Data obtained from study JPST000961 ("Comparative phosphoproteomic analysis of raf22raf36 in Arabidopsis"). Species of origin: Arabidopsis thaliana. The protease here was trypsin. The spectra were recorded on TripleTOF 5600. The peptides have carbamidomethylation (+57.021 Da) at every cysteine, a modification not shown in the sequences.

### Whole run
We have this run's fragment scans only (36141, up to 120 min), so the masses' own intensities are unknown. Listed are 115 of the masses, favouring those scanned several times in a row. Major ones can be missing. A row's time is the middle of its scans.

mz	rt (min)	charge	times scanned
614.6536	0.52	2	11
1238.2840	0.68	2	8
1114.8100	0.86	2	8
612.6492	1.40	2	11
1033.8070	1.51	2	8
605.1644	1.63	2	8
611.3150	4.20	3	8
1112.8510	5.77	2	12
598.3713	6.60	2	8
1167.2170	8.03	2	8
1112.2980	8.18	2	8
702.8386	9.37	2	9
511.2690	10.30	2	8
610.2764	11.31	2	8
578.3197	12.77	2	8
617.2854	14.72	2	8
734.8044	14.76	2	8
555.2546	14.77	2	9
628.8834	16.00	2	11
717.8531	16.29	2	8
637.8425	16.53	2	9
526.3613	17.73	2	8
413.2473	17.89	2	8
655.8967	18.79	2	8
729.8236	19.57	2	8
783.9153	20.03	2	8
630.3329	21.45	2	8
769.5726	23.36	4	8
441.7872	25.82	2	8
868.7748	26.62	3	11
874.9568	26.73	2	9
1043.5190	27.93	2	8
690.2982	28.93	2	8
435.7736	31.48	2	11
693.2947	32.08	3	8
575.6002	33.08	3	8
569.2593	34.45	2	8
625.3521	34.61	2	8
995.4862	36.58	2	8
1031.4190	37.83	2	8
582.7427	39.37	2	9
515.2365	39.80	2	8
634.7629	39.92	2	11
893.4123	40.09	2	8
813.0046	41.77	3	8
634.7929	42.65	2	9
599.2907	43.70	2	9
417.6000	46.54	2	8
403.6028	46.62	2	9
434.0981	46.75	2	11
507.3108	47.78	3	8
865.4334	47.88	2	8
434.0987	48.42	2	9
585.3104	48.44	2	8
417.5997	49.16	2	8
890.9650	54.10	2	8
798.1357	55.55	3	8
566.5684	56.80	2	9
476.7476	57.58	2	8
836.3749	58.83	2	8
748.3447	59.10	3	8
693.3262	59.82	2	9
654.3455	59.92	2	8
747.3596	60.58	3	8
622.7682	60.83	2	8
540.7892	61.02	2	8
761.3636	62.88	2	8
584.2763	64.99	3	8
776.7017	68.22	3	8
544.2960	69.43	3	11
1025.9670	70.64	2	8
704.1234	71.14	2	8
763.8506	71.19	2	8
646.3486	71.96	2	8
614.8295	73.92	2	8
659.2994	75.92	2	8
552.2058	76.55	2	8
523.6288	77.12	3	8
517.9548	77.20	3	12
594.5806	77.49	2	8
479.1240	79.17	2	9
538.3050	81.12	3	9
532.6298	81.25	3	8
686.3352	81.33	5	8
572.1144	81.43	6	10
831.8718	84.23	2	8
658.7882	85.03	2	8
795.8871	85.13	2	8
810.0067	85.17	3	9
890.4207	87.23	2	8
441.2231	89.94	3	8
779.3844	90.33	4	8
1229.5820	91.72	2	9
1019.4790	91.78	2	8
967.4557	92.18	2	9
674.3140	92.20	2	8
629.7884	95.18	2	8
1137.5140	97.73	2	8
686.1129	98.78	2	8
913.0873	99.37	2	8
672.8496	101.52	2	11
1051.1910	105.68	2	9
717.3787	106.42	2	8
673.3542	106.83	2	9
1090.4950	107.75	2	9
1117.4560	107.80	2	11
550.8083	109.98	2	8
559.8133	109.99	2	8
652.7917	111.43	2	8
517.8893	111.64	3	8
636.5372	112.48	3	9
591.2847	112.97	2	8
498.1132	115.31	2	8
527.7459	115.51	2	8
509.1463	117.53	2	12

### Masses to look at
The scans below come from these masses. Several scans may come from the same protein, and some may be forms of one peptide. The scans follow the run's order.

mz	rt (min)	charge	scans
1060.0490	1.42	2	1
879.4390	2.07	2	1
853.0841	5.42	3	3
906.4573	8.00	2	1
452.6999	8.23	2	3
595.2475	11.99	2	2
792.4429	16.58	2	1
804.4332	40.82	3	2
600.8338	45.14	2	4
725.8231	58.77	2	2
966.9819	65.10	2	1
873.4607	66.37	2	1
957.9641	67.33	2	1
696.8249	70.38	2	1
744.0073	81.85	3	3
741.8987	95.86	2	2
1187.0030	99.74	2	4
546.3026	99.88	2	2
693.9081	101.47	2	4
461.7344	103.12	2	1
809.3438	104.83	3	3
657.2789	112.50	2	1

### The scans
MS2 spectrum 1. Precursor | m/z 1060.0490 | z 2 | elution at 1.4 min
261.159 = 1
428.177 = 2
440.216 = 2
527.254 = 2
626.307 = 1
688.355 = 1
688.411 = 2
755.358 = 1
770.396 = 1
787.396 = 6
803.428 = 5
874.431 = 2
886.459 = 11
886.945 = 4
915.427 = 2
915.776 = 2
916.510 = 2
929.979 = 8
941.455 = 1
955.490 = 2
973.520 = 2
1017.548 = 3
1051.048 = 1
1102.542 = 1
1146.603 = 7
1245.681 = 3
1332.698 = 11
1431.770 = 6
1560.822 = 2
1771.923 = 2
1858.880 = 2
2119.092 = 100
Peptide candidates:
1. FISPNEVSVETIDGGNTIVK	99%
Assigned peaks:
261.159 = 1 [b2]
428.177 = 2 [internal-SPNE]
440.216 = 2 [internal-PNEV]
527.254 = 2 [?]
626.307 = 1 [?]
688.355 = 1 [?]
688.411 = 2 [y7]
755.358 = 1 [?]
770.396 = 1 [?]
787.396 = 6 [b7]
803.428 = 5 [y8]
874.431 = 2 [b8]
886.459 = 11 [y17^2]
886.945 = 4 [?]
915.427 = 2 [?]
915.776 = 2 [?]
916.510 = 2 [y9]
929.979 = 8 [y18^2]
941.455 = 1 [?]
955.490 = 2 [b9-H2O]
973.520 = 2 [?]
1017.548 = 3 [y10]
1051.048 = 1 [prec-H2O^2]
1102.542 = 1 [b10]
1146.603 = 7 [y11]
1245.681 = 3 [y12]
1332.698 = 11 [y13]
1431.770 = 6 [y14]
1560.822 = 2 [y15]
1771.923 = 2 [y17]
1858.880 = 2 [?]
2119.092 = 100 [prec]

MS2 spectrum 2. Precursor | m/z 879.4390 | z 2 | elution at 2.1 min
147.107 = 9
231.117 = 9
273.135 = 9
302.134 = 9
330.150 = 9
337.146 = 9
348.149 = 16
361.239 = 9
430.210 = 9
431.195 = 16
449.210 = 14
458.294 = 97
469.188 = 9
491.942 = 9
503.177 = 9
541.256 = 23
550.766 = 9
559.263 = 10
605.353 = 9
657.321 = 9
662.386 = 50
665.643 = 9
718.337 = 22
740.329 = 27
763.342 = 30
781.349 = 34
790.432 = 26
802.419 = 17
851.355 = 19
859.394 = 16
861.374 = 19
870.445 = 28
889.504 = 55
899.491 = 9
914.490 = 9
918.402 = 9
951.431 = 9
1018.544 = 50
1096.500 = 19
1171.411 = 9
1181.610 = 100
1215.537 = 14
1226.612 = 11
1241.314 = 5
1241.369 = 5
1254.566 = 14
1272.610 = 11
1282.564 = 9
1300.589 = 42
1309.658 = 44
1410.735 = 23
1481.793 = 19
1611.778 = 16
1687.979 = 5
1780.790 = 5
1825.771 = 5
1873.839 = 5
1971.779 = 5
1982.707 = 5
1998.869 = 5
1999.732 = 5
Peptide candidates:
1. EFATQYEVQGFPTIK	99%
Assigned peaks:
147.107 = 9 [?]
231.117 = 9 [?]
273.135 = 9 [?]
302.134 = 9 [?]
330.150 = 9 [b3-H2O]
337.146 = 9 [?]
348.149 = 16 [b3]
361.239 = 9 [y3]
430.210 = 9 [?]
431.195 = 16 [b4-H2O]
449.210 = 14 [b4]
458.294 = 97 [y4]
469.188 = 9 [?]
491.942 = 9 [?]
503.177 = 9 [?]
541.256 = 23 [?]
550.766 = 9 [?]
559.263 = 10 [?]
605.353 = 9 [y5]
657.321 = 9 [?]
662.386 = 50 [y6]
665.643 = 9 [?]
718.337 = 22 [?]
740.329 = 27 [b6]
763.342 = 30 [?]
781.349 = 34 [?]
790.432 = 26 [y7]
802.419 = 17 [?]
851.355 = 19 [b7-H2O]
859.394 = 16 [?]
861.374 = 19 [?]
870.445 = 28 [prec-H2O^2]
889.504 = 55 [y8]
899.491 = 9 [?]
914.490 = 9 [?]
918.402 = 9 [?]
951.431 = 9 [?]
1018.544 = 50 [y9]
1096.500 = 19 [b9]
1171.411 = 9 [?]
1181.610 = 100 [y10]
1215.537 = 14 [?]
1226.612 = 11 [?]
1241.314 = 5 [?]
1241.369 = 5 [?]
1254.566 = 14 [?]
1272.610 = 11 [?]
1282.564 = 9 [b11-H2O]
1300.589 = 42 [b11]
1309.658 = 44 [y11]
1410.735 = 23 [y12]
1481.793 = 19 [?]
1611.778 = 16 [b14]
1687.979 = 5 [?]
1780.790 = 5 [?]
1825.771 = 5 [?]
1873.839 = 5 [?]
1971.779 = 5 [?]
1982.707 = 5 [?]
1998.869 = 5 [?]
1999.732 = 5 [?]

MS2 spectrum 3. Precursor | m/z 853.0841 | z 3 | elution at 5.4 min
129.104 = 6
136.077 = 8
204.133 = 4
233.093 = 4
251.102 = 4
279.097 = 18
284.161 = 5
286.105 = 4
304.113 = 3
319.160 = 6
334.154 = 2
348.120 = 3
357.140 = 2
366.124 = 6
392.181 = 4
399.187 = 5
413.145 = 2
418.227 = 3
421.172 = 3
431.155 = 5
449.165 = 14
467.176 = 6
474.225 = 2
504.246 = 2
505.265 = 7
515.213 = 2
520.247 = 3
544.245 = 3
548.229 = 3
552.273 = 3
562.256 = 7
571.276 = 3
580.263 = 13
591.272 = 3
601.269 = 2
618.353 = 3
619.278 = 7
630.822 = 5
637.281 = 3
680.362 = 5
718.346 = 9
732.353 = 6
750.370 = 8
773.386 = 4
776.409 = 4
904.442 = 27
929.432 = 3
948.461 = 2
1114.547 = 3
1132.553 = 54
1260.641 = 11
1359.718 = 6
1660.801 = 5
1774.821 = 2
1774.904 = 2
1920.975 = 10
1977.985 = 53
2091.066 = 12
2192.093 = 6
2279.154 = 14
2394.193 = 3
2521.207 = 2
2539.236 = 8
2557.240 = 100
Peptide candidates:
1. YDSTLGIFDADVKPSGDSALSVDGK	99%
Assigned peaks:
129.104 = 6 [y1-H2O]
136.077 = 8 [imm. Y]
204.133 = 4 [y2]
233.093 = 4 [?]
251.102 = 4 [a2]
279.097 = 18 [b2]
284.161 = 5 [?]
286.105 = 4 [internal-DST-H2O]
304.113 = 3 [internal-DST]
319.160 = 6 [y3]
334.154 = 2 [?]
348.120 = 3 [b3-H2O]
357.140 = 2 [internal-PSGD]
366.124 = 6 [b3]
392.181 = 4 [?]
399.187 = 5 [?]
413.145 = 2 [?]
418.227 = 3 [y4]
421.172 = 3 [?]
431.155 = 5 [?]
449.165 = 14 [b4-H2O]
467.176 = 6 [b4]
474.225 = 2 [?]
504.246 = 2 [?]
505.265 = 7 [y5]
515.213 = 2 [internal-PSGDSA]
520.247 = 3 [?]
544.245 = 3 [?]
548.229 = 3 [?]
552.273 = 3 [?]
562.256 = 7 [b5-H2O]
571.276 = 3 [?]
580.263 = 13 [b5]
591.272 = 3 [?]
601.269 = 2 [?]
618.353 = 3 [y6]
619.278 = 7 [b6-H2O]
630.822 = 5 [y13^2]
637.281 = 3 [b6]
680.362 = 5 [y14^2]
718.346 = 9 [?]
732.353 = 6 [b7-H2O]
750.370 = 8 [b7]
773.386 = 4 [y16^2]
776.409 = 4 [y8]
904.442 = 27 [y18^2]
929.432 = 3 [?]
948.461 = 2 [y10]
1114.547 = 3 [y12-H2O]
1132.553 = 54 [y12]
1260.641 = 11 [y13]
1359.718 = 6 [y14]
1660.801 = 5 [y17]
1774.821 = 2 [?]
1774.904 = 2 [?]
1920.975 = 10 [y19]
1977.985 = 53 [y20]
2091.066 = 12 [y21]
2192.093 = 6 [y22]
2279.154 = 14 [y23]
2394.193 = 3 [y24]
2521.207 = 2 [?]
2539.236 = 8 [?]
2557.240 = 100 [prec]

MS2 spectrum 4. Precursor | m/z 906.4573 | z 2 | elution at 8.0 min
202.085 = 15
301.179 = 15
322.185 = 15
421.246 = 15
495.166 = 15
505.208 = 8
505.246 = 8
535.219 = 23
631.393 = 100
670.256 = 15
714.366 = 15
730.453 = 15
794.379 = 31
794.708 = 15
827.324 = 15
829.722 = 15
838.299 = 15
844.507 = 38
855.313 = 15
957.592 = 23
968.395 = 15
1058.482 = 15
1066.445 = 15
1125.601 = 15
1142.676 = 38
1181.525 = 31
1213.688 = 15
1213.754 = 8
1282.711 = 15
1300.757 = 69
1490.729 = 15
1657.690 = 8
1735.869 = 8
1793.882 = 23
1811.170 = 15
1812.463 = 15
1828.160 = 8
Peptide candidates:
1. SNYM(ox)SAGQINVPIVFR	99%
Assigned peaks:
202.085 = 15 [b2]
301.179 = 15 [?]
322.185 = 15 [y2]
421.246 = 15 [?]
495.166 = 15 [?]
505.208 = 8 [?]
505.246 = 8 [?]
535.219 = 23 [b5-CH4SO]
631.393 = 100 [y5]
670.256 = 15 [b6]
714.366 = 15 [?]
730.453 = 15 [y6]
794.379 = 31 [?]
794.708 = 15 [?]
827.324 = 15 [?]
829.722 = 15 [?]
838.299 = 15 [b8-NH3]
844.507 = 38 [y7]
855.313 = 15 [?]
957.592 = 23 [y8]
968.395 = 15 [b9]
1058.482 = 15 [?]
1066.445 = 15 [?]
1125.601 = 15 [?]
1142.676 = 38 [y10]
1181.525 = 31 [b11]
1213.688 = 15 [y11]
1213.754 = 8 [?]
1282.711 = 15 [y12-H2O]
1300.757 = 69 [y12]
1490.729 = 15 [b14]
1657.690 = 8 [?]
1735.869 = 8 [?]
1793.882 = 23 [?]
1811.170 = 15 [?]
1812.463 = 15 [?]
1828.160 = 8 [?]

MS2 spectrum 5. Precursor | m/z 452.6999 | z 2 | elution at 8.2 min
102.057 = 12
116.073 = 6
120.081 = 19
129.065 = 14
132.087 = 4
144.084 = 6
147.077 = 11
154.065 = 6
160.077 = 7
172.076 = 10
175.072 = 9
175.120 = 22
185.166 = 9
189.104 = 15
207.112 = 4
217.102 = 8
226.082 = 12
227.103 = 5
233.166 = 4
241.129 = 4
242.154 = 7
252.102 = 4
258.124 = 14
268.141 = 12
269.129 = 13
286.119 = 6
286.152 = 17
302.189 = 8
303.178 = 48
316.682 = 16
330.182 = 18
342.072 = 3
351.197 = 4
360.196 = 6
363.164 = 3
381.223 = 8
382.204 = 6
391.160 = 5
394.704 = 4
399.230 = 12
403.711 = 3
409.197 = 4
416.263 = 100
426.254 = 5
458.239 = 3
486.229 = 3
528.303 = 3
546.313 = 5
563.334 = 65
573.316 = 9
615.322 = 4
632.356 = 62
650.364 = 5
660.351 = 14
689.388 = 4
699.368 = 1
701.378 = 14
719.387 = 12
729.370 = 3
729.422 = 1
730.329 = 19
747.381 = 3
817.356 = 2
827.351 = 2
Peptide candidates:
1. SSS(ph)FLQR	99%
Assigned peaks:
102.057 = 12 [?]
116.073 = 6 [?]
120.081 = 19 [imm. F]
129.065 = 14 [?]
132.087 = 4 [?]
144.084 = 6 [?]
147.077 = 11 [a2]
154.065 = 6 [?]
160.077 = 7 [?]
172.076 = 10 [?]
175.072 = 9 [b2]
175.120 = 22 [y1]
185.166 = 9 [?]
189.104 = 15 [?]
207.112 = 4 [?]
217.102 = 8 [?]
226.082 = 12 [?]
227.103 = 5 [?]
233.166 = 4 [?]
241.129 = 4 [?]
242.154 = 7 [?]
252.102 = 4 [?]
258.124 = 14 [?]
268.141 = 12 [?]
269.129 = 13 [?]
286.119 = 6 [?]
286.152 = 17 [y2-NH3]
302.189 = 8 [?]
303.178 = 48 [y2]
316.682 = 16 [y5-H3PO4^2]
330.182 = 18 [?]
342.072 = 3 [b3]
351.197 = 4 [?]
360.196 = 6 [y6-H3PO4^2]
363.164 = 3 [?]
381.223 = 8 [?]
382.204 = 6 [?]
391.160 = 5 [b4-H3PO4]
394.704 = 4 [?]
399.230 = 12 [y3-NH3]
403.711 = 3 [prec-H3PO4^2]
409.197 = 4 [?]
416.263 = 100 [y3]
426.254 = 5 [?]
458.239 = 3 [?]
486.229 = 3 [?]
528.303 = 3 [?]
546.313 = 5 [y4-NH3]
563.334 = 65 [y4]
573.316 = 9 [?]
615.322 = 4 [?]
632.356 = 62 [y5-H3PO4]
650.364 = 5 [?]
660.351 = 14 [?]
689.388 = 4 [?]
699.368 = 1 [?]
701.378 = 14 [?]
719.387 = 12 [y6-H3PO4]
729.370 = 3 [?]
729.422 = 1 [?]
730.329 = 19 [y5]
747.381 = 3 [?]
817.356 = 2 [y6]
827.351 = 2 [?]

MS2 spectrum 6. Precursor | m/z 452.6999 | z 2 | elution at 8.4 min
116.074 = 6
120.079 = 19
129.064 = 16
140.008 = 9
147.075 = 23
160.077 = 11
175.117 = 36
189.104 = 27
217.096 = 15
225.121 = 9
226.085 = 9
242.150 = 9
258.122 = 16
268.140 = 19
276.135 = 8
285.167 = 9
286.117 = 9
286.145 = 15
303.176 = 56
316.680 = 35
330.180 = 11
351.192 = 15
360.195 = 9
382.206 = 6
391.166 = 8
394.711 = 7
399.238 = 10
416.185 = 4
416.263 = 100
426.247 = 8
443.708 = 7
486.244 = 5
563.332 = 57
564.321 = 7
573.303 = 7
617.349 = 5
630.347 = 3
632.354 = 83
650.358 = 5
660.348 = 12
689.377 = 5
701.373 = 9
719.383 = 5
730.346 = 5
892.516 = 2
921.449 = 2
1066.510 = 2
The same precursor as scan 5 and at about the same time. The peaks in common include that scan's y1, y2, y3 and y4.
Peptide candidates:
1. SSS(ph)FLQR	50%
2. SS(ph)SFLQR	45%
Assigned peaks for the first candidate:
116.074 = 6 [?]
120.079 = 19 [imm. F]
129.064 = 16 [?]
140.008 = 9 [?]
147.075 = 23 [a2]
160.077 = 11 [?]
175.117 = 36 [y1]
189.104 = 27 [?]
217.096 = 15 [?]
225.121 = 9 [?]
226.085 = 9 [?]
242.150 = 9 [internal-LQ]
258.122 = 16 [?]
268.140 = 19 [?]
276.135 = 8 [?]
285.167 = 9 [y2-H2O]
286.117 = 9 [?]
286.145 = 15 [?]
303.176 = 56 [y2]
316.680 = 35 [y5-H3PO4^2]
330.180 = 11 [?]
351.192 = 15 [?]
360.195 = 9 [y6-H3PO4^2]
382.206 = 6 [?]
391.166 = 8 [b4-H3PO4]
394.711 = 7 [?]
399.238 = 10 [y3-NH3]
416.185 = 4 [?]
416.263 = 100 [y3]
426.247 = 8 [?]
443.708 = 7 [?]
486.244 = 5 [?]
563.332 = 57 [y4]
564.321 = 7 [?]
573.303 = 7 [?]
617.349 = 5 [?]
630.347 = 3 [?]
632.354 = 83 [y5-H3PO4]
650.358 = 5 [?]
660.348 = 12 [?]
689.377 = 5 [?]
701.373 = 9 [?]
719.383 = 5 [y6-H3PO4]
730.346 = 5 [?]
892.516 = 2 [?]
921.449 = 2 [?]
1066.510 = 2 [?]

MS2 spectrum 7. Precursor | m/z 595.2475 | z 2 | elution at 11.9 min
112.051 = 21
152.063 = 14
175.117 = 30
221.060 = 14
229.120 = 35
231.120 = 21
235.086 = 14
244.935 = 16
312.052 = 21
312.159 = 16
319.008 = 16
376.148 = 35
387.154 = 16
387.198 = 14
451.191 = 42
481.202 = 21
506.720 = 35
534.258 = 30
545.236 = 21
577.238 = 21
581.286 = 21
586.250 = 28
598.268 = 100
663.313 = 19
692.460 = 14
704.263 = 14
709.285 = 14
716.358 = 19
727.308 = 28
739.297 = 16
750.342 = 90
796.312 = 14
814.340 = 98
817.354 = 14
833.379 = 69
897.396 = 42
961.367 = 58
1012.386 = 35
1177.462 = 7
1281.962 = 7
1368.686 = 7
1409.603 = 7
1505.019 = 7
Peptide candidates:
1. LDM(ox)SEFM(ox)ER	90%
2. LDM(ox)SEYMER	5%
Assigned peaks for the first candidate:
112.051 = 21 [?]
152.063 = 14 [?]
175.117 = 30 [y1]
221.060 = 14 [?]
229.120 = 35 [b2]
231.120 = 21 [?]
235.086 = 14 [?]
244.935 = 16 [?]
312.052 = 21 [?]
312.159 = 16 [?]
319.008 = 16 [?]
376.148 = 35 [b3]
387.154 = 16 [?]
387.198 = 14 [y3-CH4SO]
451.191 = 42 [y3]
481.202 = 21 [?]
506.720 = 35 [?]
534.258 = 30 [?]
545.236 = 21 [?]
577.238 = 21 [?]
581.286 = 21 [?]
586.250 = 28 [prec-H2O^2]
598.268 = 100 [y4]
663.313 = 19 [y5-CH4SO]
692.460 = 14 [?]
704.263 = 14 [?]
709.285 = 14 [y5-H2O]
716.358 = 19 [?]
727.308 = 28 [y5]
739.297 = 16 [b6]
750.342 = 90 [y6-CH4SO]
796.312 = 14 [?]
814.340 = 98 [y6]
817.354 = 14 [?]
833.379 = 69 [?]
897.396 = 42 [?]
961.367 = 58 [y7]
1012.386 = 35 [?]
1177.462 = 7 [?]
1281.962 = 7 [?]
1368.686 = 7 [?]
1409.603 = 7 [?]
1505.019 = 7 [?]

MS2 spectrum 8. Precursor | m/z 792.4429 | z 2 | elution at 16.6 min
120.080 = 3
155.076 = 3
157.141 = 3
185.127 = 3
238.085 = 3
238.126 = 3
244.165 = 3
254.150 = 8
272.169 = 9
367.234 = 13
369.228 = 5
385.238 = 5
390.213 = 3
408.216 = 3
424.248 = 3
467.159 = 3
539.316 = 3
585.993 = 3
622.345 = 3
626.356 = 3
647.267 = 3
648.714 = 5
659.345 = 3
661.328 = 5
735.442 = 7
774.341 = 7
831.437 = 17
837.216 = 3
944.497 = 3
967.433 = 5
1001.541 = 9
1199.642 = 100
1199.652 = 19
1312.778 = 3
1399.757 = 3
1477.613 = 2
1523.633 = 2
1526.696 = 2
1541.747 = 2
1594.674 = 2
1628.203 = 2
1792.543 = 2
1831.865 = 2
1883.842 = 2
Peptide candidates:
1. ALSLPTGLGIVCASPK	90%
Assigned peaks:
120.080 = 3 [?]
155.076 = 3 [?]
157.141 = 3 [?]
185.127 = 3 [b2]
238.085 = 3 [?]
238.126 = 3 [?]
244.165 = 3 [y2]
254.150 = 8 [b3-H2O]
272.169 = 9 [?]
367.234 = 13 [b4-H2O]
369.228 = 5 [?]
385.238 = 5 [b4]
390.213 = 3 [?]
408.216 = 3 [?]
424.248 = 3 [?]
467.159 = 3 [?]
539.316 = 3 [internal-PTGLGI]
585.993 = 3 [?]
622.345 = 3 [b7-H2O]
626.356 = 3 [?]
647.267 = 3 [?]
648.714 = 5 [?]
659.345 = 3 [?]
661.328 = 5 [y6]
735.442 = 7 [b8-H2O]
774.341 = 7 [?]
831.437 = 17 [y8]
837.216 = 3 [?]
944.497 = 3 [?]
967.433 = 5 [?]
1001.541 = 9 [y10]
1199.642 = 100 [y12]
1199.652 = 19 [?]
1312.778 = 3 [?]
1399.757 = 3 [y14]
1477.613 = 2 [?]
1523.633 = 2 [?]
1526.696 = 2 [?]
1541.747 = 2 [?]
1594.674 = 2 [?]
1628.203 = 2 [?]
1792.543 = 2 [?]
1831.865 = 2 [?]
1883.842 = 2 [?]

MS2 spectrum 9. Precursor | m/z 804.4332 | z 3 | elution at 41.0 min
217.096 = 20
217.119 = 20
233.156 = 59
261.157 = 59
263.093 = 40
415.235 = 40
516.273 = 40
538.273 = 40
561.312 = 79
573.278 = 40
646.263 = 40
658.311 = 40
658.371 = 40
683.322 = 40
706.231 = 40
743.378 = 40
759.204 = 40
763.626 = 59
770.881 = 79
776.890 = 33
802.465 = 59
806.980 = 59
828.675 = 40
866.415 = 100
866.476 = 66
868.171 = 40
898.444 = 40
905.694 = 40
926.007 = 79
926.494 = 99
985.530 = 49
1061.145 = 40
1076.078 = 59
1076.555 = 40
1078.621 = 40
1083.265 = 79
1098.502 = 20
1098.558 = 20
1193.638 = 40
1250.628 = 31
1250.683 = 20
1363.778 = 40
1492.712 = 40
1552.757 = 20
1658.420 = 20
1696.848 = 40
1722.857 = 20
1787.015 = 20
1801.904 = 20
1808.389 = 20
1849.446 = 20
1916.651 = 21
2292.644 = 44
Peptide candidates:
1. FLSNVPGVYAIGDVIPGPM(ox)LAHK	25%
2. FLSNVPGVYAIGDVIP(ox)GPMLAHK	10%
3. anything else	65%
Assigned peaks for the first candidate:
217.096 = 20 [?]
217.119 = 20 [?]
233.156 = 59 [?]
261.157 = 59 [b2]
263.093 = 40 [?]
415.235 = 40 [?]
516.273 = 40 [?]
538.273 = 40 [?]
561.312 = 79 [b5]
573.278 = 40 [?]
646.263 = 40 [?]
658.311 = 40 [?]
658.371 = 40 [b6]
683.322 = 40 [?]
706.231 = 40 [?]
743.378 = 40 [?]
759.204 = 40 [?]
763.626 = 59 [?]
770.881 = 79 [?]
776.890 = 33 [?]
802.465 = 59 [y8-CH4SO]
806.980 = 59 [?]
828.675 = 40 [?]
866.415 = 100 [?]
866.476 = 66 [y8]
868.171 = 40 [?]
898.444 = 40 [?]
905.694 = 40 [?]
926.007 = 79 [y18^2]
926.494 = 99 [?]
985.530 = 49 [?]
1061.145 = 40 [?]
1076.078 = 59 [y21^2]
1076.555 = 40 [?]
1078.621 = 40 [y10]
1083.265 = 79 [?]
1098.502 = 20 [?]
1098.558 = 20 [?]
1193.638 = 40 [y11]
1250.628 = 31 [?]
1250.683 = 20 [y12]
1363.778 = 40 [y13]
1492.712 = 40 [?]
1552.757 = 20 [?]
1658.420 = 20 [?]
1696.848 = 40 [?]
1722.857 = 20 [?]
1787.015 = 20 [y18-CH4SO]
1801.904 = 20 [?]
1808.389 = 20 [?]
1849.446 = 20 [?]
1916.651 = 21 [?]
2292.644 = 44 [?]

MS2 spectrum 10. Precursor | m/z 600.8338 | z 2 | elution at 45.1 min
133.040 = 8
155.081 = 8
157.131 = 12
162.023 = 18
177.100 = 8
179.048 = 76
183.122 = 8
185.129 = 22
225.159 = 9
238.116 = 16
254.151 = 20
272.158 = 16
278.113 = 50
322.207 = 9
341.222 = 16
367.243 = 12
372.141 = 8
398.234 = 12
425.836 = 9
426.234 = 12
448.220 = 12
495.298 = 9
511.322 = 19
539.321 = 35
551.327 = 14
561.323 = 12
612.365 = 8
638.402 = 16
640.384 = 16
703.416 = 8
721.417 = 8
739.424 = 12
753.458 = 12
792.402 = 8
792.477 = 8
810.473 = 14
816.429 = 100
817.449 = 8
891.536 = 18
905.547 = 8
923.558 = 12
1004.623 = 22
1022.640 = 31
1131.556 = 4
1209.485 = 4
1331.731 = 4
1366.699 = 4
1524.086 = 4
Compared with scan 8, this peptide measures about 383.22 Da lighter. Shared peaks include scan 8's b2. Moved by the same mass: that scan's y6 to 278.113 (y2 here), y8 to 448.220 (y4 here), y12 to 816.429 (y8 here).
Peptide candidates:
1. ALSLPTGLGIVC	99%
Assigned peaks:
133.040 = 8 [?]
155.081 = 8 [?]
157.131 = 12 [a2]
162.023 = 18 [?]
177.100 = 8 [?]
179.048 = 76 [y1]
183.122 = 8 [?]
185.129 = 22 [b2]
225.159 = 9 [?]
238.116 = 16 [?]
254.151 = 20 [b3-H2O]
272.158 = 16 [b3]
278.113 = 50 [y2]
322.207 = 9 [?]
341.222 = 16 [internal-GLGI]
367.243 = 12 [?]
372.141 = 8 [?]
398.234 = 12 [?]
425.836 = 9 [?]
426.234 = 12 [internal-PTGLG]
448.220 = 12 [y4]
495.298 = 9 [?]
511.322 = 19 [?]
539.321 = 35 [internal-PTGLGI]
551.327 = 14 [?]
561.323 = 12 [?]
612.365 = 8 [?]
638.402 = 16 [?]
640.384 = 16 [?]
703.416 = 8 [?]
721.417 = 8 [?]
739.424 = 12 [?]
753.458 = 12 [b8]
792.402 = 8 [?]
792.477 = 8 [b9-H2O]
810.473 = 14 [b9]
816.429 = 100 [y8]
817.449 = 8 [?]
891.536 = 18 [?]
905.547 = 8 [b10-H2O]
923.558 = 12 [b10]
1004.623 = 22 [b11-H2O]
1022.640 = 31 [b11]
1131.556 = 4 [?]
1209.485 = 4 [?]
1331.731 = 4 [?]
1366.699 = 4 [?]
1524.086 = 4 [?]

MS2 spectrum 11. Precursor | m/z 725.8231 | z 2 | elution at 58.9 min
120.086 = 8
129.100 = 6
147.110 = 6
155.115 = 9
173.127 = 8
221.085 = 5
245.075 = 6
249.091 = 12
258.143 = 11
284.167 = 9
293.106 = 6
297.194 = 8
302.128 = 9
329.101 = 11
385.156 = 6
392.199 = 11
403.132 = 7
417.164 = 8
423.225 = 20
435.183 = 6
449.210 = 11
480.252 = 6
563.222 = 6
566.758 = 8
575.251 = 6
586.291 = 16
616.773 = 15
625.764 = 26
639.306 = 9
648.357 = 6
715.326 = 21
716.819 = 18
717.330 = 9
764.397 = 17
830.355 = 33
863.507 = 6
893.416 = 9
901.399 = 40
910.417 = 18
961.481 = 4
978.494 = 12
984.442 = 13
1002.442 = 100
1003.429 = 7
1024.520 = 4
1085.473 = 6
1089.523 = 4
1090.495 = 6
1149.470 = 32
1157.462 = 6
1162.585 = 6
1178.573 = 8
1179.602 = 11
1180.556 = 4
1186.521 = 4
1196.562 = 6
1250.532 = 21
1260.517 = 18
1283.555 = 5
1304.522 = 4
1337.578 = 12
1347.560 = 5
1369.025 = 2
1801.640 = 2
Peptide candidates:
1. LSTM(ox)TADEYFEK	99%
Assigned peaks:
120.086 = 8 [?]
129.100 = 6 [?]
147.110 = 6 [?]
155.115 = 9 [?]
173.127 = 8 [a2]
221.085 = 5 [?]
245.075 = 6 [?]
249.091 = 12 [internal-TM(ox)]
258.143 = 11 [y2-H2O]
284.167 = 9 [?]
293.106 = 6 [?]
297.194 = 8 [?]
302.128 = 9 [?]
329.101 = 11 [?]
385.156 = 6 [?]
392.199 = 11 [?]
403.132 = 7 [?]
417.164 = 8 [internal-TADE]
423.225 = 20 [y3]
435.183 = 6 [?]
449.210 = 11 [b4]
480.252 = 6 [?]
563.222 = 6 [?]
566.758 = 8 [?]
575.251 = 6 [y9^2]
586.291 = 16 [y4]
616.773 = 15 [?]
625.764 = 26 [y10^2]
639.306 = 9 [?]
648.357 = 6 [?]
715.326 = 21 [y5]
716.819 = 18 [prec-H2O^2]
717.330 = 9 [?]
764.397 = 17 [?]
830.355 = 33 [y6]
863.507 = 6 [?]
893.416 = 9 [?]
901.399 = 40 [y7]
910.417 = 18 [?]
961.481 = 4 [?]
978.494 = 12 [?]
984.442 = 13 [y8-H2O]
1002.442 = 100 [y8]
1003.429 = 7 [?]
1024.520 = 4 [?]
1085.473 = 6 [?]
1089.523 = 4 [?]
1090.495 = 6 [?]
1149.470 = 32 [y9]
1157.462 = 6 [b10-H2O]
1162.585 = 6 [?]
1178.573 = 8 [?]
1179.602 = 11 [?]
1180.556 = 4 [?]
1186.521 = 4 [y10-CH4SO]
1196.562 = 6 [?]
1250.532 = 21 [y10]
1260.517 = 18 [?]
1283.555 = 5 [?]
1304.522 = 4 [b11]
1337.578 = 12 [y11]
1347.560 = 5 [?]
1369.025 = 2 [?]
1801.640 = 2 [?]

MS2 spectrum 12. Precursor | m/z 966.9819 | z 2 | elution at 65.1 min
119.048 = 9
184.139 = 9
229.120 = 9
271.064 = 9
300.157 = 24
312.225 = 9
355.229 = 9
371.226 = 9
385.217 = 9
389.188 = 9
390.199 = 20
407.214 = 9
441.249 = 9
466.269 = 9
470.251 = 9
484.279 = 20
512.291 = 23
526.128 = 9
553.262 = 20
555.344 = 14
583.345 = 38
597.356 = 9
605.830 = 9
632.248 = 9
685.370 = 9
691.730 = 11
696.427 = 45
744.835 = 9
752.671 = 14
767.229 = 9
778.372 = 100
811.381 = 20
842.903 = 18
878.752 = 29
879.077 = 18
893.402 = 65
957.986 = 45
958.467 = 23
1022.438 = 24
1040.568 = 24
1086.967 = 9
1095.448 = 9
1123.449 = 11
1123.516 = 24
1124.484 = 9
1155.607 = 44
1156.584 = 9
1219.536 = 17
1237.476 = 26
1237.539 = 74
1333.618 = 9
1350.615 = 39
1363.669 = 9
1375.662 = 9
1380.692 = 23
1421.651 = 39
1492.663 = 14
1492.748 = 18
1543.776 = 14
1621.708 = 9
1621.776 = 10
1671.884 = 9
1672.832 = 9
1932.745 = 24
Peptide candidates:
1. VIVEAALNTEDPQYQDK	99%
Assigned peaks:
119.048 = 9 [?]
184.139 = 9 [?]
229.120 = 9 [internal-VE]
271.064 = 9 [?]
300.157 = 24 [internal-VEA]
312.225 = 9 [b3]
355.229 = 9 [?]
371.226 = 9 [?]
385.217 = 9 [?]
389.188 = 9 [?]
390.199 = 20 [y3]
407.214 = 9 [?]
441.249 = 9 [?]
466.269 = 9 [?]
470.251 = 9 [?]
484.279 = 20 [?]
512.291 = 23 [?]
526.128 = 9 [?]
553.262 = 20 [y4]
555.344 = 14 [?]
583.345 = 38 [b6]
597.356 = 9 [?]
605.830 = 9 [?]
632.248 = 9 [?]
685.370 = 9 [?]
691.730 = 11 [?]
696.427 = 45 [b7]
744.835 = 9 [?]
752.671 = 14 [?]
767.229 = 9 [?]
778.372 = 100 [y6]
811.381 = 20 [y14^2]
842.903 = 18 [?]
878.752 = 29 [?]
879.077 = 18 [?]
893.402 = 65 [y7]
957.986 = 45 [prec-H2O^2]
958.467 = 23 [prec-NH3^2]
1022.438 = 24 [y8]
1040.568 = 24 [b10]
1086.967 = 9 [?]
1095.448 = 9 [?]
1123.449 = 11 [?]
1123.516 = 24 [?]
1124.484 = 9 [?]
1155.607 = 44 [b11]
1156.584 = 9 [?]
1219.536 = 17 [y10-H2O]
1237.476 = 26 [?]
1237.539 = 74 [y10]
1333.618 = 9 [?]
1350.615 = 39 [y11]
1363.669 = 9 [b13-NH3]
1375.662 = 9 [?]
1380.692 = 23 [b13]
1421.651 = 39 [y12]
1492.663 = 14 [y13]
1492.748 = 18 [?]
1543.776 = 14 [b14]
1621.708 = 9 [y14]
1621.776 = 10 [?]
1671.884 = 9 [?]
1672.832 = 9 [?]
1932.745 = 24 [?]

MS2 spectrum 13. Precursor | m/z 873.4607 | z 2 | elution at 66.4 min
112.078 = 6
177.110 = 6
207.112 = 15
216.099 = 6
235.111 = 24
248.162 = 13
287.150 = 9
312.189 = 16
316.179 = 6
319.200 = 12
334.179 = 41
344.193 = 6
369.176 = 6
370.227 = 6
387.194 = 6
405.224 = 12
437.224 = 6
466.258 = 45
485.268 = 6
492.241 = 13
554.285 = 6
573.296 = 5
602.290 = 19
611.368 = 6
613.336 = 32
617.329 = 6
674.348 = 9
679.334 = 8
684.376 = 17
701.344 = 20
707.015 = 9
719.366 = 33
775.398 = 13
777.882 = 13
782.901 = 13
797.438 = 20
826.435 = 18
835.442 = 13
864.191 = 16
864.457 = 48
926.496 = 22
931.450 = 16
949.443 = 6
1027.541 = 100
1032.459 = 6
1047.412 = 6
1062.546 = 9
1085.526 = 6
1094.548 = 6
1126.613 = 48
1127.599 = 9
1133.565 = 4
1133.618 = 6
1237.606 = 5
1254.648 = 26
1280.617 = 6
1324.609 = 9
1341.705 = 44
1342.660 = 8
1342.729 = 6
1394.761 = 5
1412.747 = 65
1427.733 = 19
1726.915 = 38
Peptide candidates:
1. SFVASQVTELAFFATK	99%
Assigned peaks:
112.078 = 6 [?]
177.110 = 6 [?]
207.112 = 15 [a2]
216.099 = 6 [internal-SQ]
235.111 = 24 [b2]
248.162 = 13 [y2]
287.150 = 9 [?]
312.189 = 16 [?]
316.179 = 6 [?]
319.200 = 12 [y3]
334.179 = 41 [b3]
344.193 = 6 [?]
369.176 = 6 [?]
370.227 = 6 [?]
387.194 = 6 [?]
405.224 = 12 [?]
437.224 = 6 [?]
466.258 = 45 [y4]
485.268 = 6 [?]
492.241 = 13 [b5]
554.285 = 6 [?]
573.296 = 5 [?]
602.290 = 19 [b6-H2O]
611.368 = 6 [?]
613.336 = 32 [y5]
617.329 = 6 [?]
674.348 = 9 [?]
679.334 = 8 [?]
684.376 = 17 [y6]
701.344 = 20 [?]
707.015 = 9 [?]
719.366 = 33 [b7]
775.398 = 13 [?]
777.882 = 13 [?]
782.901 = 13 [?]
797.438 = 20 [?]
826.435 = 18 [?]
835.442 = 13 [?]
864.191 = 16 [?]
864.457 = 48 [prec-H2O^2]
926.496 = 22 [y8]
931.450 = 16 [b9-H2O]
949.443 = 6 [?]
1027.541 = 100 [y9]
1032.459 = 6 [?]
1047.412 = 6 [?]
1062.546 = 9 [b10]
1085.526 = 6 [?]
1094.548 = 6 [?]
1126.613 = 48 [y10]
1127.599 = 9 [?]
1133.565 = 4 [b11]
1133.618 = 6 [?]
1237.606 = 5 [?]
1254.648 = 26 [y11]
1280.617 = 6 [?]
1324.609 = 9 [?]
1341.705 = 44 [y12]
1342.660 = 8 [?]
1342.729 = 6 [?]
1394.761 = 5 [?]
1412.747 = 65 [y13]
1427.733 = 19 [b13]
1726.915 = 38 [?]

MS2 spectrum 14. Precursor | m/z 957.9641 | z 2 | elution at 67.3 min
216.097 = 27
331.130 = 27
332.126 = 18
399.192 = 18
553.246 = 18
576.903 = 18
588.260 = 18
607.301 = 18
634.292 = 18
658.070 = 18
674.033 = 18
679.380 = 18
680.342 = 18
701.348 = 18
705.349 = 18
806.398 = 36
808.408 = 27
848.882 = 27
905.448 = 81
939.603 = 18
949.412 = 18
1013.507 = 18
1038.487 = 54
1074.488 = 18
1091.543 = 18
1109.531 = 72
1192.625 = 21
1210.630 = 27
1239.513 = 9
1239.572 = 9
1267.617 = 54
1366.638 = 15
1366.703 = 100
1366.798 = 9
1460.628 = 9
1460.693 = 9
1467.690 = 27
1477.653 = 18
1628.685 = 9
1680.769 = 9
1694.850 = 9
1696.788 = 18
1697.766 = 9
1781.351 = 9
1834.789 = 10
Peptide candidates:
1. AICIVHNETATGVTNDIS	85%
2. anything else	15%
Assigned peaks:
216.097 = 27 [internal-TN]
331.130 = 27 [?]
332.126 = 18 [?]
399.192 = 18 [?]
553.246 = 18 [?]
576.903 = 18 [?]
588.260 = 18 [?]
607.301 = 18 [?]
634.292 = 18 [?]
658.070 = 18 [?]
674.033 = 18 [?]
679.380 = 18 [?]
680.342 = 18 [?]
701.348 = 18 [?]
705.349 = 18 [y7]
806.398 = 36 [y8]
808.408 = 27 [b7]
848.882 = 27 [?]
905.448 = 81 [b17^2]
939.603 = 18 [?]
949.412 = 18 [?]
1013.507 = 18 [?]
1038.487 = 54 [b9]
1074.488 = 18 [?]
1091.543 = 18 [b10-H2O]
1109.531 = 72 [b10]
1192.625 = 21 [?]
1210.630 = 27 [?]
1239.513 = 9 [?]
1239.572 = 9 [?]
1267.617 = 54 [b12]
1366.638 = 15 [?]
1366.703 = 100 [b13]
1366.798 = 9 [?]
1460.628 = 9 [?]
1460.693 = 9 [?]
1467.690 = 27 [?]
1477.653 = 18 [?]
1628.685 = 9 [?]
1680.769 = 9 [?]
1694.850 = 9 [?]
1696.788 = 18 [b16]
1697.766 = 9 [?]
1781.351 = 9 [?]
1834.789 = 10 [?]

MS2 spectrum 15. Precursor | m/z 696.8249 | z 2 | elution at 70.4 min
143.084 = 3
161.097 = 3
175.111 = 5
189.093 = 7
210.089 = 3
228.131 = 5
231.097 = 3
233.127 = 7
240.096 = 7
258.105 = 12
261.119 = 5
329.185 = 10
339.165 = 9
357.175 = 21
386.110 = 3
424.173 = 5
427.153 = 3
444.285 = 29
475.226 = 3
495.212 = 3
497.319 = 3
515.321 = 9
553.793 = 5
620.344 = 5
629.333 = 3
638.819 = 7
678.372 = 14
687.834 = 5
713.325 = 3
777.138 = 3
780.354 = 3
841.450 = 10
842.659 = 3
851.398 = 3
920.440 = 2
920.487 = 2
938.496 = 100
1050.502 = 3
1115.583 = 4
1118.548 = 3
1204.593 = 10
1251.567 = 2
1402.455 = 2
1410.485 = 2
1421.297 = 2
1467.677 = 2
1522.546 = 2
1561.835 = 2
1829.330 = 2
Peptide candidates:
1. STS(ph)VPYYAPSIK	90%
Assigned peaks:
143.084 = 3 [?]
161.097 = 3 [?]
175.111 = 5 [?]
189.093 = 7 [?]
210.089 = 3 [?]
228.131 = 5 [?]
231.097 = 3 [?]
233.127 = 7 [?]
240.096 = 7 [?]
258.105 = 12 [b3-H3PO4]
261.119 = 5 [?]
329.185 = 10 [?]
339.165 = 9 [?]
357.175 = 21 [b4-H3PO4]
386.110 = 3 [?]
424.173 = 5 [?]
427.153 = 3 [?]
444.285 = 29 [y4]
475.226 = 3 [?]
495.212 = 3 [?]
497.319 = 3 [?]
515.321 = 9 [y5]
553.793 = 5 [y10-H3PO4^2]
620.344 = 5 [?]
629.333 = 3 [?]
638.819 = 7 [?]
678.372 = 14 [y6]
687.834 = 5 [prec-H2O^2]
713.325 = 3 [?]
777.138 = 3 [?]
780.354 = 3 [b7-H3PO4]
841.450 = 10 [y7]
842.659 = 3 [?]
851.398 = 3 [b8-H3PO4]
920.440 = 2 [?]
920.487 = 2 [y8-H2O]
938.496 = 100 [y8]
1050.502 = 3 [?]
1115.583 = 4 [?]
1118.548 = 3 [?]
1204.593 = 10 [?]
1251.567 = 2 [?]
1402.455 = 2 [?]
1410.485 = 2 [?]
1421.297 = 2 [?]
1467.677 = 2 [?]
1522.546 = 2 [?]
1561.835 = 2 [?]
1829.330 = 2 [?]

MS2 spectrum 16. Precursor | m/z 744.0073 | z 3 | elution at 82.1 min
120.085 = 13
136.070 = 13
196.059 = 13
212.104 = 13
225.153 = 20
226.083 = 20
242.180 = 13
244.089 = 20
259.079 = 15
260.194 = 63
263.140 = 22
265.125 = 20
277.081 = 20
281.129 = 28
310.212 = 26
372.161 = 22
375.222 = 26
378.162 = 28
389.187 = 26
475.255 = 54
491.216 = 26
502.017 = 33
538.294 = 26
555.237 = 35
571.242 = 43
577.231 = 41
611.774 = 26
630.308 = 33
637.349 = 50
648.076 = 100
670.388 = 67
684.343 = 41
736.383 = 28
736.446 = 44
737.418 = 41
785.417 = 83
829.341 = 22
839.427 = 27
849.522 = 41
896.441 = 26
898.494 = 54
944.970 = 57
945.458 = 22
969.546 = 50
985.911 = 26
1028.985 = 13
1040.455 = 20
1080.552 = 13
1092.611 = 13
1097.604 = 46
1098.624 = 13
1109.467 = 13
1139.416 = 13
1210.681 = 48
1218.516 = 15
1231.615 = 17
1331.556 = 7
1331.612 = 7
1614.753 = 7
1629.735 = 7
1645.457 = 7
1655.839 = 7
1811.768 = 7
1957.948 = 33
Peptide candidates:
1. SSS(ph)PNEDRGENQLVVYDLK	55%
2. S(ph)SSPNEDRGENQLVVYDLK	25%
3. SS(ph)SPNEDRGENQLVVYDLK	15%
Assigned peaks for the first candidate:
120.085 = 13 [?]
136.070 = 13 [?]
196.059 = 13 [?]
212.104 = 13 [?]
225.153 = 20 [?]
226.083 = 20 [?]
242.180 = 13 [?]
244.089 = 20 [b3-H3PO4]
259.079 = 15 [?]
260.194 = 63 [y2]
263.140 = 22 [?]
265.125 = 20 [?]
277.081 = 20 [?]
281.129 = 28 [?]
310.212 = 26 [?]
372.161 = 22 [?]
375.222 = 26 [y3]
378.162 = 28 [?]
389.187 = 26 [?]
475.255 = 54 [?]
491.216 = 26 [?]
502.017 = 33 [?]
538.294 = 26 [y4]
555.237 = 35 [?]
571.242 = 43 [?]
577.231 = 41 [?]
611.774 = 26 [?]
630.308 = 33 [?]
637.349 = 50 [y5]
648.076 = 100 [?]
670.388 = 67 [?]
684.343 = 41 [?]
736.383 = 28 [?]
736.446 = 44 [?]
737.418 = 41 [?]
785.417 = 83 [?]
829.341 = 22 [?]
839.427 = 27 [y14^2]
849.522 = 41 [y7]
896.441 = 26 [y15^2]
898.494 = 54 [?]
944.970 = 57 [y16^2]
945.458 = 22 [?]
969.546 = 50 [?]
985.911 = 26 [b17^2]
1028.985 = 13 [?]
1040.455 = 20 [?]
1080.552 = 13 [?]
1092.611 = 13 [?]
1097.604 = 46 [?]
1098.624 = 13 [?]
1109.467 = 13 [?]
1139.416 = 13 [b10]
1210.681 = 48 [?]
1218.516 = 15 [?]
1231.615 = 17 [?]
1331.556 = 7 [?]
1331.612 = 7 [?]
1614.753 = 7 [?]
1629.735 = 7 [?]
1645.457 = 7 [?]
1655.839 = 7 [?]
1811.768 = 7 [?]
1957.948 = 33 [y17-H3PO4]

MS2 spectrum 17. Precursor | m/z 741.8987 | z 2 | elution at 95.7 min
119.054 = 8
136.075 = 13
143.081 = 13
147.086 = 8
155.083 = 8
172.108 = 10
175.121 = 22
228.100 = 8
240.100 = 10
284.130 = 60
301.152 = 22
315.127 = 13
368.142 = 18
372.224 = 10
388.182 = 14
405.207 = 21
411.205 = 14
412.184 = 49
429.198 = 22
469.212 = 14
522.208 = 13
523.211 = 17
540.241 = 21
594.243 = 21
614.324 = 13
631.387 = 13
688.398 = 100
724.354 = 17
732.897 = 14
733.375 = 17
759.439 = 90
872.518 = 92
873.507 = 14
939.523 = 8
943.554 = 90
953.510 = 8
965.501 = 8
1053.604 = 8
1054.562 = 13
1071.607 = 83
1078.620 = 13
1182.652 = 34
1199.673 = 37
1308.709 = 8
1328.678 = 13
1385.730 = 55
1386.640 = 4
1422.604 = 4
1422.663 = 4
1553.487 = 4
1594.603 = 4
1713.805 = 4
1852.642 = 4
Peptide candidates:
1. PGEQQALAGIITER	99%
Assigned peaks:
119.054 = 8 [?]
136.075 = 13 [?]
143.081 = 13 [?]
147.086 = 8 [?]
155.083 = 8 [b2]
172.108 = 10 [?]
175.121 = 22 [y1]
228.100 = 8 [?]
240.100 = 10 [?]
284.130 = 60 [?]
301.152 = 22 [?]
315.127 = 13 [internal-GEQ]
368.142 = 18 [?]
372.224 = 10 [?]
388.182 = 14 [y3-NH3]
405.207 = 21 [y3]
411.205 = 14 [?]
412.184 = 49 [b4]
429.198 = 22 [?]
469.212 = 14 [?]
522.208 = 13 [?]
523.211 = 17 [b5-NH3]
540.241 = 21 [b5]
594.243 = 21 [b6-NH3]
614.324 = 13 [?]
631.387 = 13 [y5]
688.398 = 100 [y6]
724.354 = 17 [b7]
732.897 = 14 [prec-H2O^2]
733.375 = 17 [prec-NH3^2]
759.439 = 90 [y7]
872.518 = 92 [y8]
873.507 = 14 [?]
939.523 = 8 [?]
943.554 = 90 [y9]
953.510 = 8 [?]
965.501 = 8 [b10]
1053.604 = 8 [y10-H2O]
1054.562 = 13 [?]
1071.607 = 83 [y10]
1078.620 = 13 [?]
1182.652 = 34 [y11-NH3]
1199.673 = 37 [y11]
1308.709 = 8 [?]
1328.678 = 13 [?]
1385.730 = 55 [y13]
1386.640 = 4 [?]
1422.604 = 4 [?]
1422.663 = 4 [?]
1553.487 = 4 [?]
1594.603 = 4 [?]
1713.805 = 4 [?]
1852.642 = 4 [?]

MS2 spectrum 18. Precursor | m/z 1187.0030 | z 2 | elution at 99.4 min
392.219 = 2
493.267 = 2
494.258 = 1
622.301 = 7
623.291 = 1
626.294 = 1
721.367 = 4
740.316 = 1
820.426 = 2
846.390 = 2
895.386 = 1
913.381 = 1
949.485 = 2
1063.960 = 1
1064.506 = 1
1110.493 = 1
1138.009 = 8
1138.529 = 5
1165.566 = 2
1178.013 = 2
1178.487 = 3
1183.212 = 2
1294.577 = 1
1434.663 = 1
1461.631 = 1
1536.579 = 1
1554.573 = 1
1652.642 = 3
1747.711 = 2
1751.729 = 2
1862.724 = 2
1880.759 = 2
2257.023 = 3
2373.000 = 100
Peptide candidates:
1. VFTYDNTAS(ph)ETDEVVETSTGK	80%
2. VFTYDNT(ph)ASETDEVVETSTGK	10%
3. VFTYDNTASET(ph)DEVVETSTGK	5%
Assigned peaks for the first candidate:
392.219 = 2 [y4]
493.267 = 2 [y5]
494.258 = 1 [?]
622.301 = 7 [y6]
623.291 = 1 [?]
626.294 = 1 [b5]
721.367 = 4 [y7]
740.316 = 1 [b6]
820.426 = 2 [y8]
846.390 = 2 [?]
895.386 = 1 [b8-NH3]
913.381 = 1 [?]
949.485 = 2 [y9]
1063.960 = 1 [?]
1064.506 = 1 [y10]
1110.493 = 1 [b10-H3PO4]
1138.009 = 8 [prec-H3PO4^2]
1138.529 = 5 [?]
1165.566 = 2 [y11]
1178.013 = 2 [prec-H2O^2]
1178.487 = 3 [prec-NH3^2]
1183.212 = 2 [?]
1294.577 = 1 [y12]
1434.663 = 1 [y14-H3PO4]
1461.631 = 1 [?]
1536.579 = 1 [?]
1554.573 = 1 [?]
1652.642 = 3 [b14]
1747.711 = 2 [y16]
1751.729 = 2 [b15]
1862.724 = 2 [y17]
1880.759 = 2 [b16]
2257.023 = 3 [?]
2373.000 = 100 [prec]

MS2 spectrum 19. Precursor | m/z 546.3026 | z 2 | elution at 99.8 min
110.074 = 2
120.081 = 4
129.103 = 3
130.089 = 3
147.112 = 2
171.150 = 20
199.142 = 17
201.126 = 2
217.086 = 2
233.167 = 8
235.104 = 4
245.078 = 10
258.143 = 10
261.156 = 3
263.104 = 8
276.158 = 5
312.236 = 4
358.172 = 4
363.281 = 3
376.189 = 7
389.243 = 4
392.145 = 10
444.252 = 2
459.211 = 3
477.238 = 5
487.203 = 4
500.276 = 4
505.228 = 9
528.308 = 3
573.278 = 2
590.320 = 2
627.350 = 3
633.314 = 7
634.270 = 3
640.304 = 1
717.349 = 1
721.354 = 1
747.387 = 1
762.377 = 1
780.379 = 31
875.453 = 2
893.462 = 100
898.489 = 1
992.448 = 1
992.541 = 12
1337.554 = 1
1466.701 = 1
Peptide candidates:
1. VVLFDEIEK	99%
Assigned peaks:
110.074 = 2 [?]
120.081 = 4 [imm. F]
129.103 = 3 [y1-H2O]
130.089 = 3 [y1-NH3]
147.112 = 2 [y1]
171.150 = 20 [a2]
199.142 = 17 [b2]
201.126 = 2 [?]
217.086 = 2 [?]
233.167 = 8 [?]
235.104 = 4 [?]
245.078 = 10 [internal-DE]
258.143 = 10 [y2-H2O]
261.156 = 3 [?]
263.104 = 8 [internal-FD]
276.158 = 5 [y2]
312.236 = 4 [?]
358.172 = 4 [?]
363.281 = 3 [?]
376.189 = 7 [internal-LFD]
389.243 = 4 [y3]
392.145 = 10 [internal-FDE]
444.252 = 2 [?]
459.211 = 3 [?]
477.238 = 5 [?]
487.203 = 4 [internal-DEIE]
500.276 = 4 [y4-H2O]
505.228 = 9 [internal-LFDE]
528.308 = 3 [?]
573.278 = 2 [?]
590.320 = 2 [?]
627.350 = 3 [?]
633.314 = 7 [y5]
634.270 = 3 [?]
640.304 = 1 [?]
717.349 = 1 [?]
721.354 = 1 [?]
747.387 = 1 [?]
762.377 = 1 [y6-H2O]
780.379 = 31 [y6]
875.453 = 2 [y7-H2O]
893.462 = 100 [y7]
898.489 = 1 [?]
992.448 = 1 [?]
992.541 = 12 [y8]
1337.554 = 1 [?]
1466.701 = 1 [?]

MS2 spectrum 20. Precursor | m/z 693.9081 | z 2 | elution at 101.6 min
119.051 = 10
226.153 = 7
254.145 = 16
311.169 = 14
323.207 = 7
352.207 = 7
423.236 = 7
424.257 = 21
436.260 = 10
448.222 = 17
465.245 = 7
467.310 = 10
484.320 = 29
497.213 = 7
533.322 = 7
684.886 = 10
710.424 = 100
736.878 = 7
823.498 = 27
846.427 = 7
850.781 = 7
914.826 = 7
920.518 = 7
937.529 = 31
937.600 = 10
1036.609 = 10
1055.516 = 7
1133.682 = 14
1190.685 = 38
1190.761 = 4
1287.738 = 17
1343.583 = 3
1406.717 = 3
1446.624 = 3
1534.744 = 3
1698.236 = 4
Peptide candidates:
1. VPGPVNIPEPVIR	99%
Assigned peaks:
119.051 = 10 [?]
226.153 = 7 [a3]
254.145 = 16 [b3]
311.169 = 14 [internal-PVN]
323.207 = 7 [?]
352.207 = 7 [?]
423.236 = 7 [?]
424.257 = 21 [internal-PVNI]
436.260 = 10 [?]
448.222 = 17 [?]
465.245 = 7 [internal-PGPVN]
467.310 = 10 [?]
484.320 = 29 [y4]
497.213 = 7 [?]
533.322 = 7 [?]
684.886 = 10 [prec-H2O^2]
710.424 = 100 [y6]
736.878 = 7 [?]
823.498 = 27 [y7]
846.427 = 7 [?]
850.781 = 7 [?]
914.826 = 7 [?]
920.518 = 7 [y8-NH3]
937.529 = 31 [y8]
937.600 = 10 [?]
1036.609 = 10 [y9]
1055.516 = 7 [?]
1133.682 = 14 [y10]
1190.685 = 38 [y11]
1190.761 = 4 [?]
1287.738 = 17 [y12]
1343.583 = 3 [?]
1406.717 = 3 [?]
1446.624 = 3 [?]
1534.744 = 3 [?]
1698.236 = 4 [?]

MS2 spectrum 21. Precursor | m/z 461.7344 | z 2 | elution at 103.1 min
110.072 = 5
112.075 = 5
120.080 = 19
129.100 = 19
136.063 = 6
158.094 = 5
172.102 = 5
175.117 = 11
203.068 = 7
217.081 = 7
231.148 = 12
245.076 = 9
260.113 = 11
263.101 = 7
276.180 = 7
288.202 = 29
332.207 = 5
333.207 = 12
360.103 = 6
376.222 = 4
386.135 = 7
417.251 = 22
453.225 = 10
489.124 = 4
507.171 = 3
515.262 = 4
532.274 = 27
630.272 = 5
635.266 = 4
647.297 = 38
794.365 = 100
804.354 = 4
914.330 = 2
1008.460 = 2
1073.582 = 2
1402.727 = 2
Peptide candidates:
1. KFDDEIR	99%
Assigned peaks:
110.072 = 5 [?]
112.075 = 5 [?]
120.080 = 19 [imm. F]
129.100 = 19 [?]
136.063 = 6 [?]
158.094 = 5 [y1-NH3]
172.102 = 5 [?]
175.117 = 11 [y1]
203.068 = 7 [?]
217.081 = 7 [internal-DE-CO]
231.148 = 12 [?]
245.076 = 9 [internal-DE]
260.113 = 11 [?]
263.101 = 7 [internal-FD]
276.180 = 7 [?]
288.202 = 29 [y2]
332.207 = 5 [?]
333.207 = 12 [?]
360.103 = 6 [internal-DDE]
376.222 = 4 [?]
386.135 = 7 [?]
417.251 = 22 [?]
453.225 = 10 [prec-NH3^2]
489.124 = 4 [?]
507.171 = 3 [internal-FDDE]
515.262 = 4 [?]
532.274 = 27 [y4]
630.272 = 5 [y5-NH3]
635.266 = 4 [b5]
647.297 = 38 [y5]
794.365 = 100 [y6]
804.354 = 4 [?]
914.330 = 2 [?]
1008.460 = 2 [?]
1073.582 = 2 [?]
1402.727 = 2 [?]

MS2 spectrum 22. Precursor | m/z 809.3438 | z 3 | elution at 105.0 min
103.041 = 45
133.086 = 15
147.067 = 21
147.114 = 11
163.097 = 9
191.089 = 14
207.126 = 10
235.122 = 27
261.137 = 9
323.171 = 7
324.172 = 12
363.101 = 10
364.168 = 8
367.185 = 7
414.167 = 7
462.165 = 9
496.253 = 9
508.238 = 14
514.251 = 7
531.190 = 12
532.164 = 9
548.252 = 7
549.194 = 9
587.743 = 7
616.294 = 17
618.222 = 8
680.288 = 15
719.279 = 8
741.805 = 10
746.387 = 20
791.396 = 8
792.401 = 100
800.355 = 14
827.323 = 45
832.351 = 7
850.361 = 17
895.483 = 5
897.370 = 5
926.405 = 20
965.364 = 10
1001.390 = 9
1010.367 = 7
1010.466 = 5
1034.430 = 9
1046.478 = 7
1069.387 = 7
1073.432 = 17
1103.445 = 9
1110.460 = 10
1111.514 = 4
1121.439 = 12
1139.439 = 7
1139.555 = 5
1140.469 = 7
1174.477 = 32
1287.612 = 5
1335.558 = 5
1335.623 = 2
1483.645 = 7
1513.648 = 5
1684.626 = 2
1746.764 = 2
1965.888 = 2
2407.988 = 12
Peptide candidates:
1. CSDVSSTIDSSLTM(ox)VMGDDM(diox)VK	20%
2. CSDVSSTIDSSLTM(ox)VM(diox)GDDMVK	15%
3. anything else	65%
Assigned peaks for the first candidate:
103.041 = 45 [?]
133.086 = 15 [?]
147.067 = 21 [?]
147.114 = 11 [y1]
163.097 = 9 [?]
191.089 = 14 [?]
207.126 = 10 [?]
235.122 = 27 [?]
261.137 = 9 [?]
323.171 = 7 [?]
324.172 = 12 [?]
363.101 = 10 [b3]
364.168 = 8 [?]
367.185 = 7 [?]
414.167 = 7 [y7^2]
462.165 = 9 [b4]
496.253 = 9 [?]
508.238 = 14 [?]
514.251 = 7 [?]
531.190 = 12 [b5-H2O]
532.164 = 9 [?]
548.252 = 7 [?]
549.194 = 9 [b5]
587.743 = 7 [y10^2]
616.294 = 17 [?]
618.222 = 8 [b6-H2O]
680.288 = 15 [?]
719.279 = 8 [b7-H2O]
741.805 = 10 [?]
746.387 = 20 [?]
791.396 = 8 [?]
792.401 = 100 [?]
800.355 = 14 [?]
827.323 = 45 [y7]
832.351 = 7 [b8-H2O]
850.361 = 17 [b8]
895.483 = 5 [?]
897.370 = 5 [?]
926.405 = 20 [y8]
965.364 = 10 [?]
1001.390 = 9 [?]
1010.367 = 7 [?]
1010.466 = 5 [?]
1034.430 = 9 [b10-H2O]
1046.478 = 7 [?]
1069.387 = 7 [?]
1073.432 = 17 [y9]
1103.445 = 9 [?]
1110.460 = 10 [?]
1111.514 = 4 [?]
1121.439 = 12 [b11-H2O]
1139.439 = 7 [b11]
1139.555 = 5 [?]
1140.469 = 7 [?]
1174.477 = 32 [y10]
1287.612 = 5 [?]
1335.558 = 5 [b13-H2O]
1335.623 = 2 [?]
1483.645 = 7 [?]
1513.648 = 5 [?]
1684.626 = 2 [?]
1746.764 = 2 [?]
1965.888 = 2 [?]
2407.988 = 12 [?]

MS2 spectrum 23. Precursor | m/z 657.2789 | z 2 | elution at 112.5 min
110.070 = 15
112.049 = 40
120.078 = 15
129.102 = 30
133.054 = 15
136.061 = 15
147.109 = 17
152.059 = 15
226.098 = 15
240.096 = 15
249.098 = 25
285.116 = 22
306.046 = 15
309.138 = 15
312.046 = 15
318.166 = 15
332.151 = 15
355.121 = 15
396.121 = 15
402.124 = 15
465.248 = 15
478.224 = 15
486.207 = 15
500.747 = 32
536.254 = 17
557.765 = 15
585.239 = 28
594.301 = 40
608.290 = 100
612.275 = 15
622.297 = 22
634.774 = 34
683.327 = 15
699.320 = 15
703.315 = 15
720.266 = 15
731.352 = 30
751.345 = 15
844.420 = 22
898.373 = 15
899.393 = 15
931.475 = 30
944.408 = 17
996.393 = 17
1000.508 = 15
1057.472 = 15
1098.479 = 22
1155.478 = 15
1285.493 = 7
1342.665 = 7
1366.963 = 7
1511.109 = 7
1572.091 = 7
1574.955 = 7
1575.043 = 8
Peptide candidates:
1. TNS(ph)SLHEFGNK	90%
2. TNSS(ph)LHEFGNK	5%
Assigned peaks for the first candidate:
110.070 = 15 [imm. H]
112.049 = 40 [?]
120.078 = 15 [?]
129.102 = 30 [y1-H2O]
133.054 = 15 [?]
136.061 = 15 [?]
147.109 = 17 [?]
152.059 = 15 [?]
226.098 = 15 [?]
240.096 = 15 [?]
249.098 = 25 [?]
285.116 = 22 [b3-H3PO4]
306.046 = 15 [?]
309.138 = 15 [?]
312.046 = 15 [?]
318.166 = 15 [?]
332.151 = 15 [?]
355.121 = 15 [?]
396.121 = 15 [?]
402.124 = 15 [?]
465.248 = 15 [y4]
478.224 = 15 [b9-H3PO4^2]
486.207 = 15 [?]
500.747 = 32 [y9-H3PO4^2]
536.254 = 17 [?]
557.765 = 15 [y10-H3PO4^2]
585.239 = 28 [?]
594.301 = 40 [y5]
608.290 = 100 [prec-H3PO4^2]
612.275 = 15 [?]
622.297 = 22 [b6-H3PO4]
634.774 = 34 [?]
683.327 = 15 [?]
699.320 = 15 [?]
703.315 = 15 [?]
720.266 = 15 [b6]
731.352 = 30 [y6]
751.345 = 15 [b7-H3PO4]
844.420 = 22 [y7]
898.373 = 15 [?]
899.393 = 15 [?]
931.475 = 30 [y8]
944.408 = 17 [?]
996.393 = 17 [b8]
1000.508 = 15 [y9-H3PO4]
1057.472 = 15 [?]
1098.479 = 22 [y9]
1155.478 = 15 [?]
1285.493 = 7 [?]
1342.665 = 7 [?]
1366.963 = 7 [?]
1511.109 = 7 [?]
1572.091 = 7 [?]
1574.955 = 7 [?]
1575.043 = 8 [?]

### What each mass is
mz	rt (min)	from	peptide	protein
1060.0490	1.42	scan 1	FISPNEVSVETIDGGNTIVK	LPD1
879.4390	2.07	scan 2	EFATQYEVQGFPTIK	PDIL1-1
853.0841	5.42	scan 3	YDSTLGIFDADVKPSGDSALSVDGK	GAPA2
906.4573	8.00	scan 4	SNYM(ox)SAGQINVPIVFR	PDH2
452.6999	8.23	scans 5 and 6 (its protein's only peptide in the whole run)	SSS(ph)FLQR	KNAT3 (or a close relative) (rests on one peptide)
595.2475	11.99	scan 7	LDM(ox)SEFM(ox)ER	CLPC1 (or a close relative)
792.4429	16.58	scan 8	ALSLPTGLGIVCASPK	AGT1
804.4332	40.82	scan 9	FLSNVPGVYAIGDVIPGPM(ox)LAHK (only a guess)	LPD1, if the peptide is right
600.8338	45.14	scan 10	ALSLPTGLGIVC	AGT1
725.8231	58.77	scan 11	LSTM(ox)TADEYFEK	At3g52300
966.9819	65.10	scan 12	VIVEAALNTEDPQYQDK	COP9 signalosome complex subunit 3 (A0A7G2FEI6)
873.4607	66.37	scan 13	SFVASQVTELAFFATK	PMDH2
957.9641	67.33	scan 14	AICIVHNETATGVTNDIS	AGT1
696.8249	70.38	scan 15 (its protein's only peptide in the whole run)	STS(ph)VPYYAPSIK	hypothetical protein (A0A654FW52) (rests on one peptide)
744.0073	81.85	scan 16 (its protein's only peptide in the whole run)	SSS(ph)PNEDRGENQLVVYDLK (site uncertain)	MBD2 (rests on one peptide)
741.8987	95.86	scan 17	PGEQQALAGIITER	CBSX3
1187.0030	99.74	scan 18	VFTYDNTAS(ph)ETDEVVETSTGK (site uncertain)	ZFN1
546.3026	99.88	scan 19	VVLFDEIEK	CLPC1 (or a close relative)
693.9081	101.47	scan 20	VPGPVNIPEPVIR	AGT1
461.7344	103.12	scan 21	KFDDEIR	At3g52300
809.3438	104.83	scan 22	CSDVSSTIDSSLTM(ox)VMGDDM(diox)VK (only a guess)	GAPA2, if the peptide is right
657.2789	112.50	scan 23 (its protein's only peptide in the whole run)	TNS(ph)SLHEFGNK (site uncertain)	RAF20 (rests on one peptide)

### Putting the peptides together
- Scans 7 and 19: 2 peptides of Chaperone protein ClpC1, chloroplastic (CLPC1, Q9FI56). These scans cover residues 672-680 and 713-721 of its 929 residues. Each could also come from a close relative.
- Scans 8, 10, 14 and 20: 4 peptides of Serine--glyoxylate aminotransferase (AGT1, Q56YA5). These scans cover residues 14-26, 140-157 and 202-217 of its 401 residues.
- Scans 11 and 21: 2 peptides of ATP synthase subunit d, mitochondrial (At3g52300, Q9FT52). These scans cover residues 138-149 and 156-162 of its 168 residues.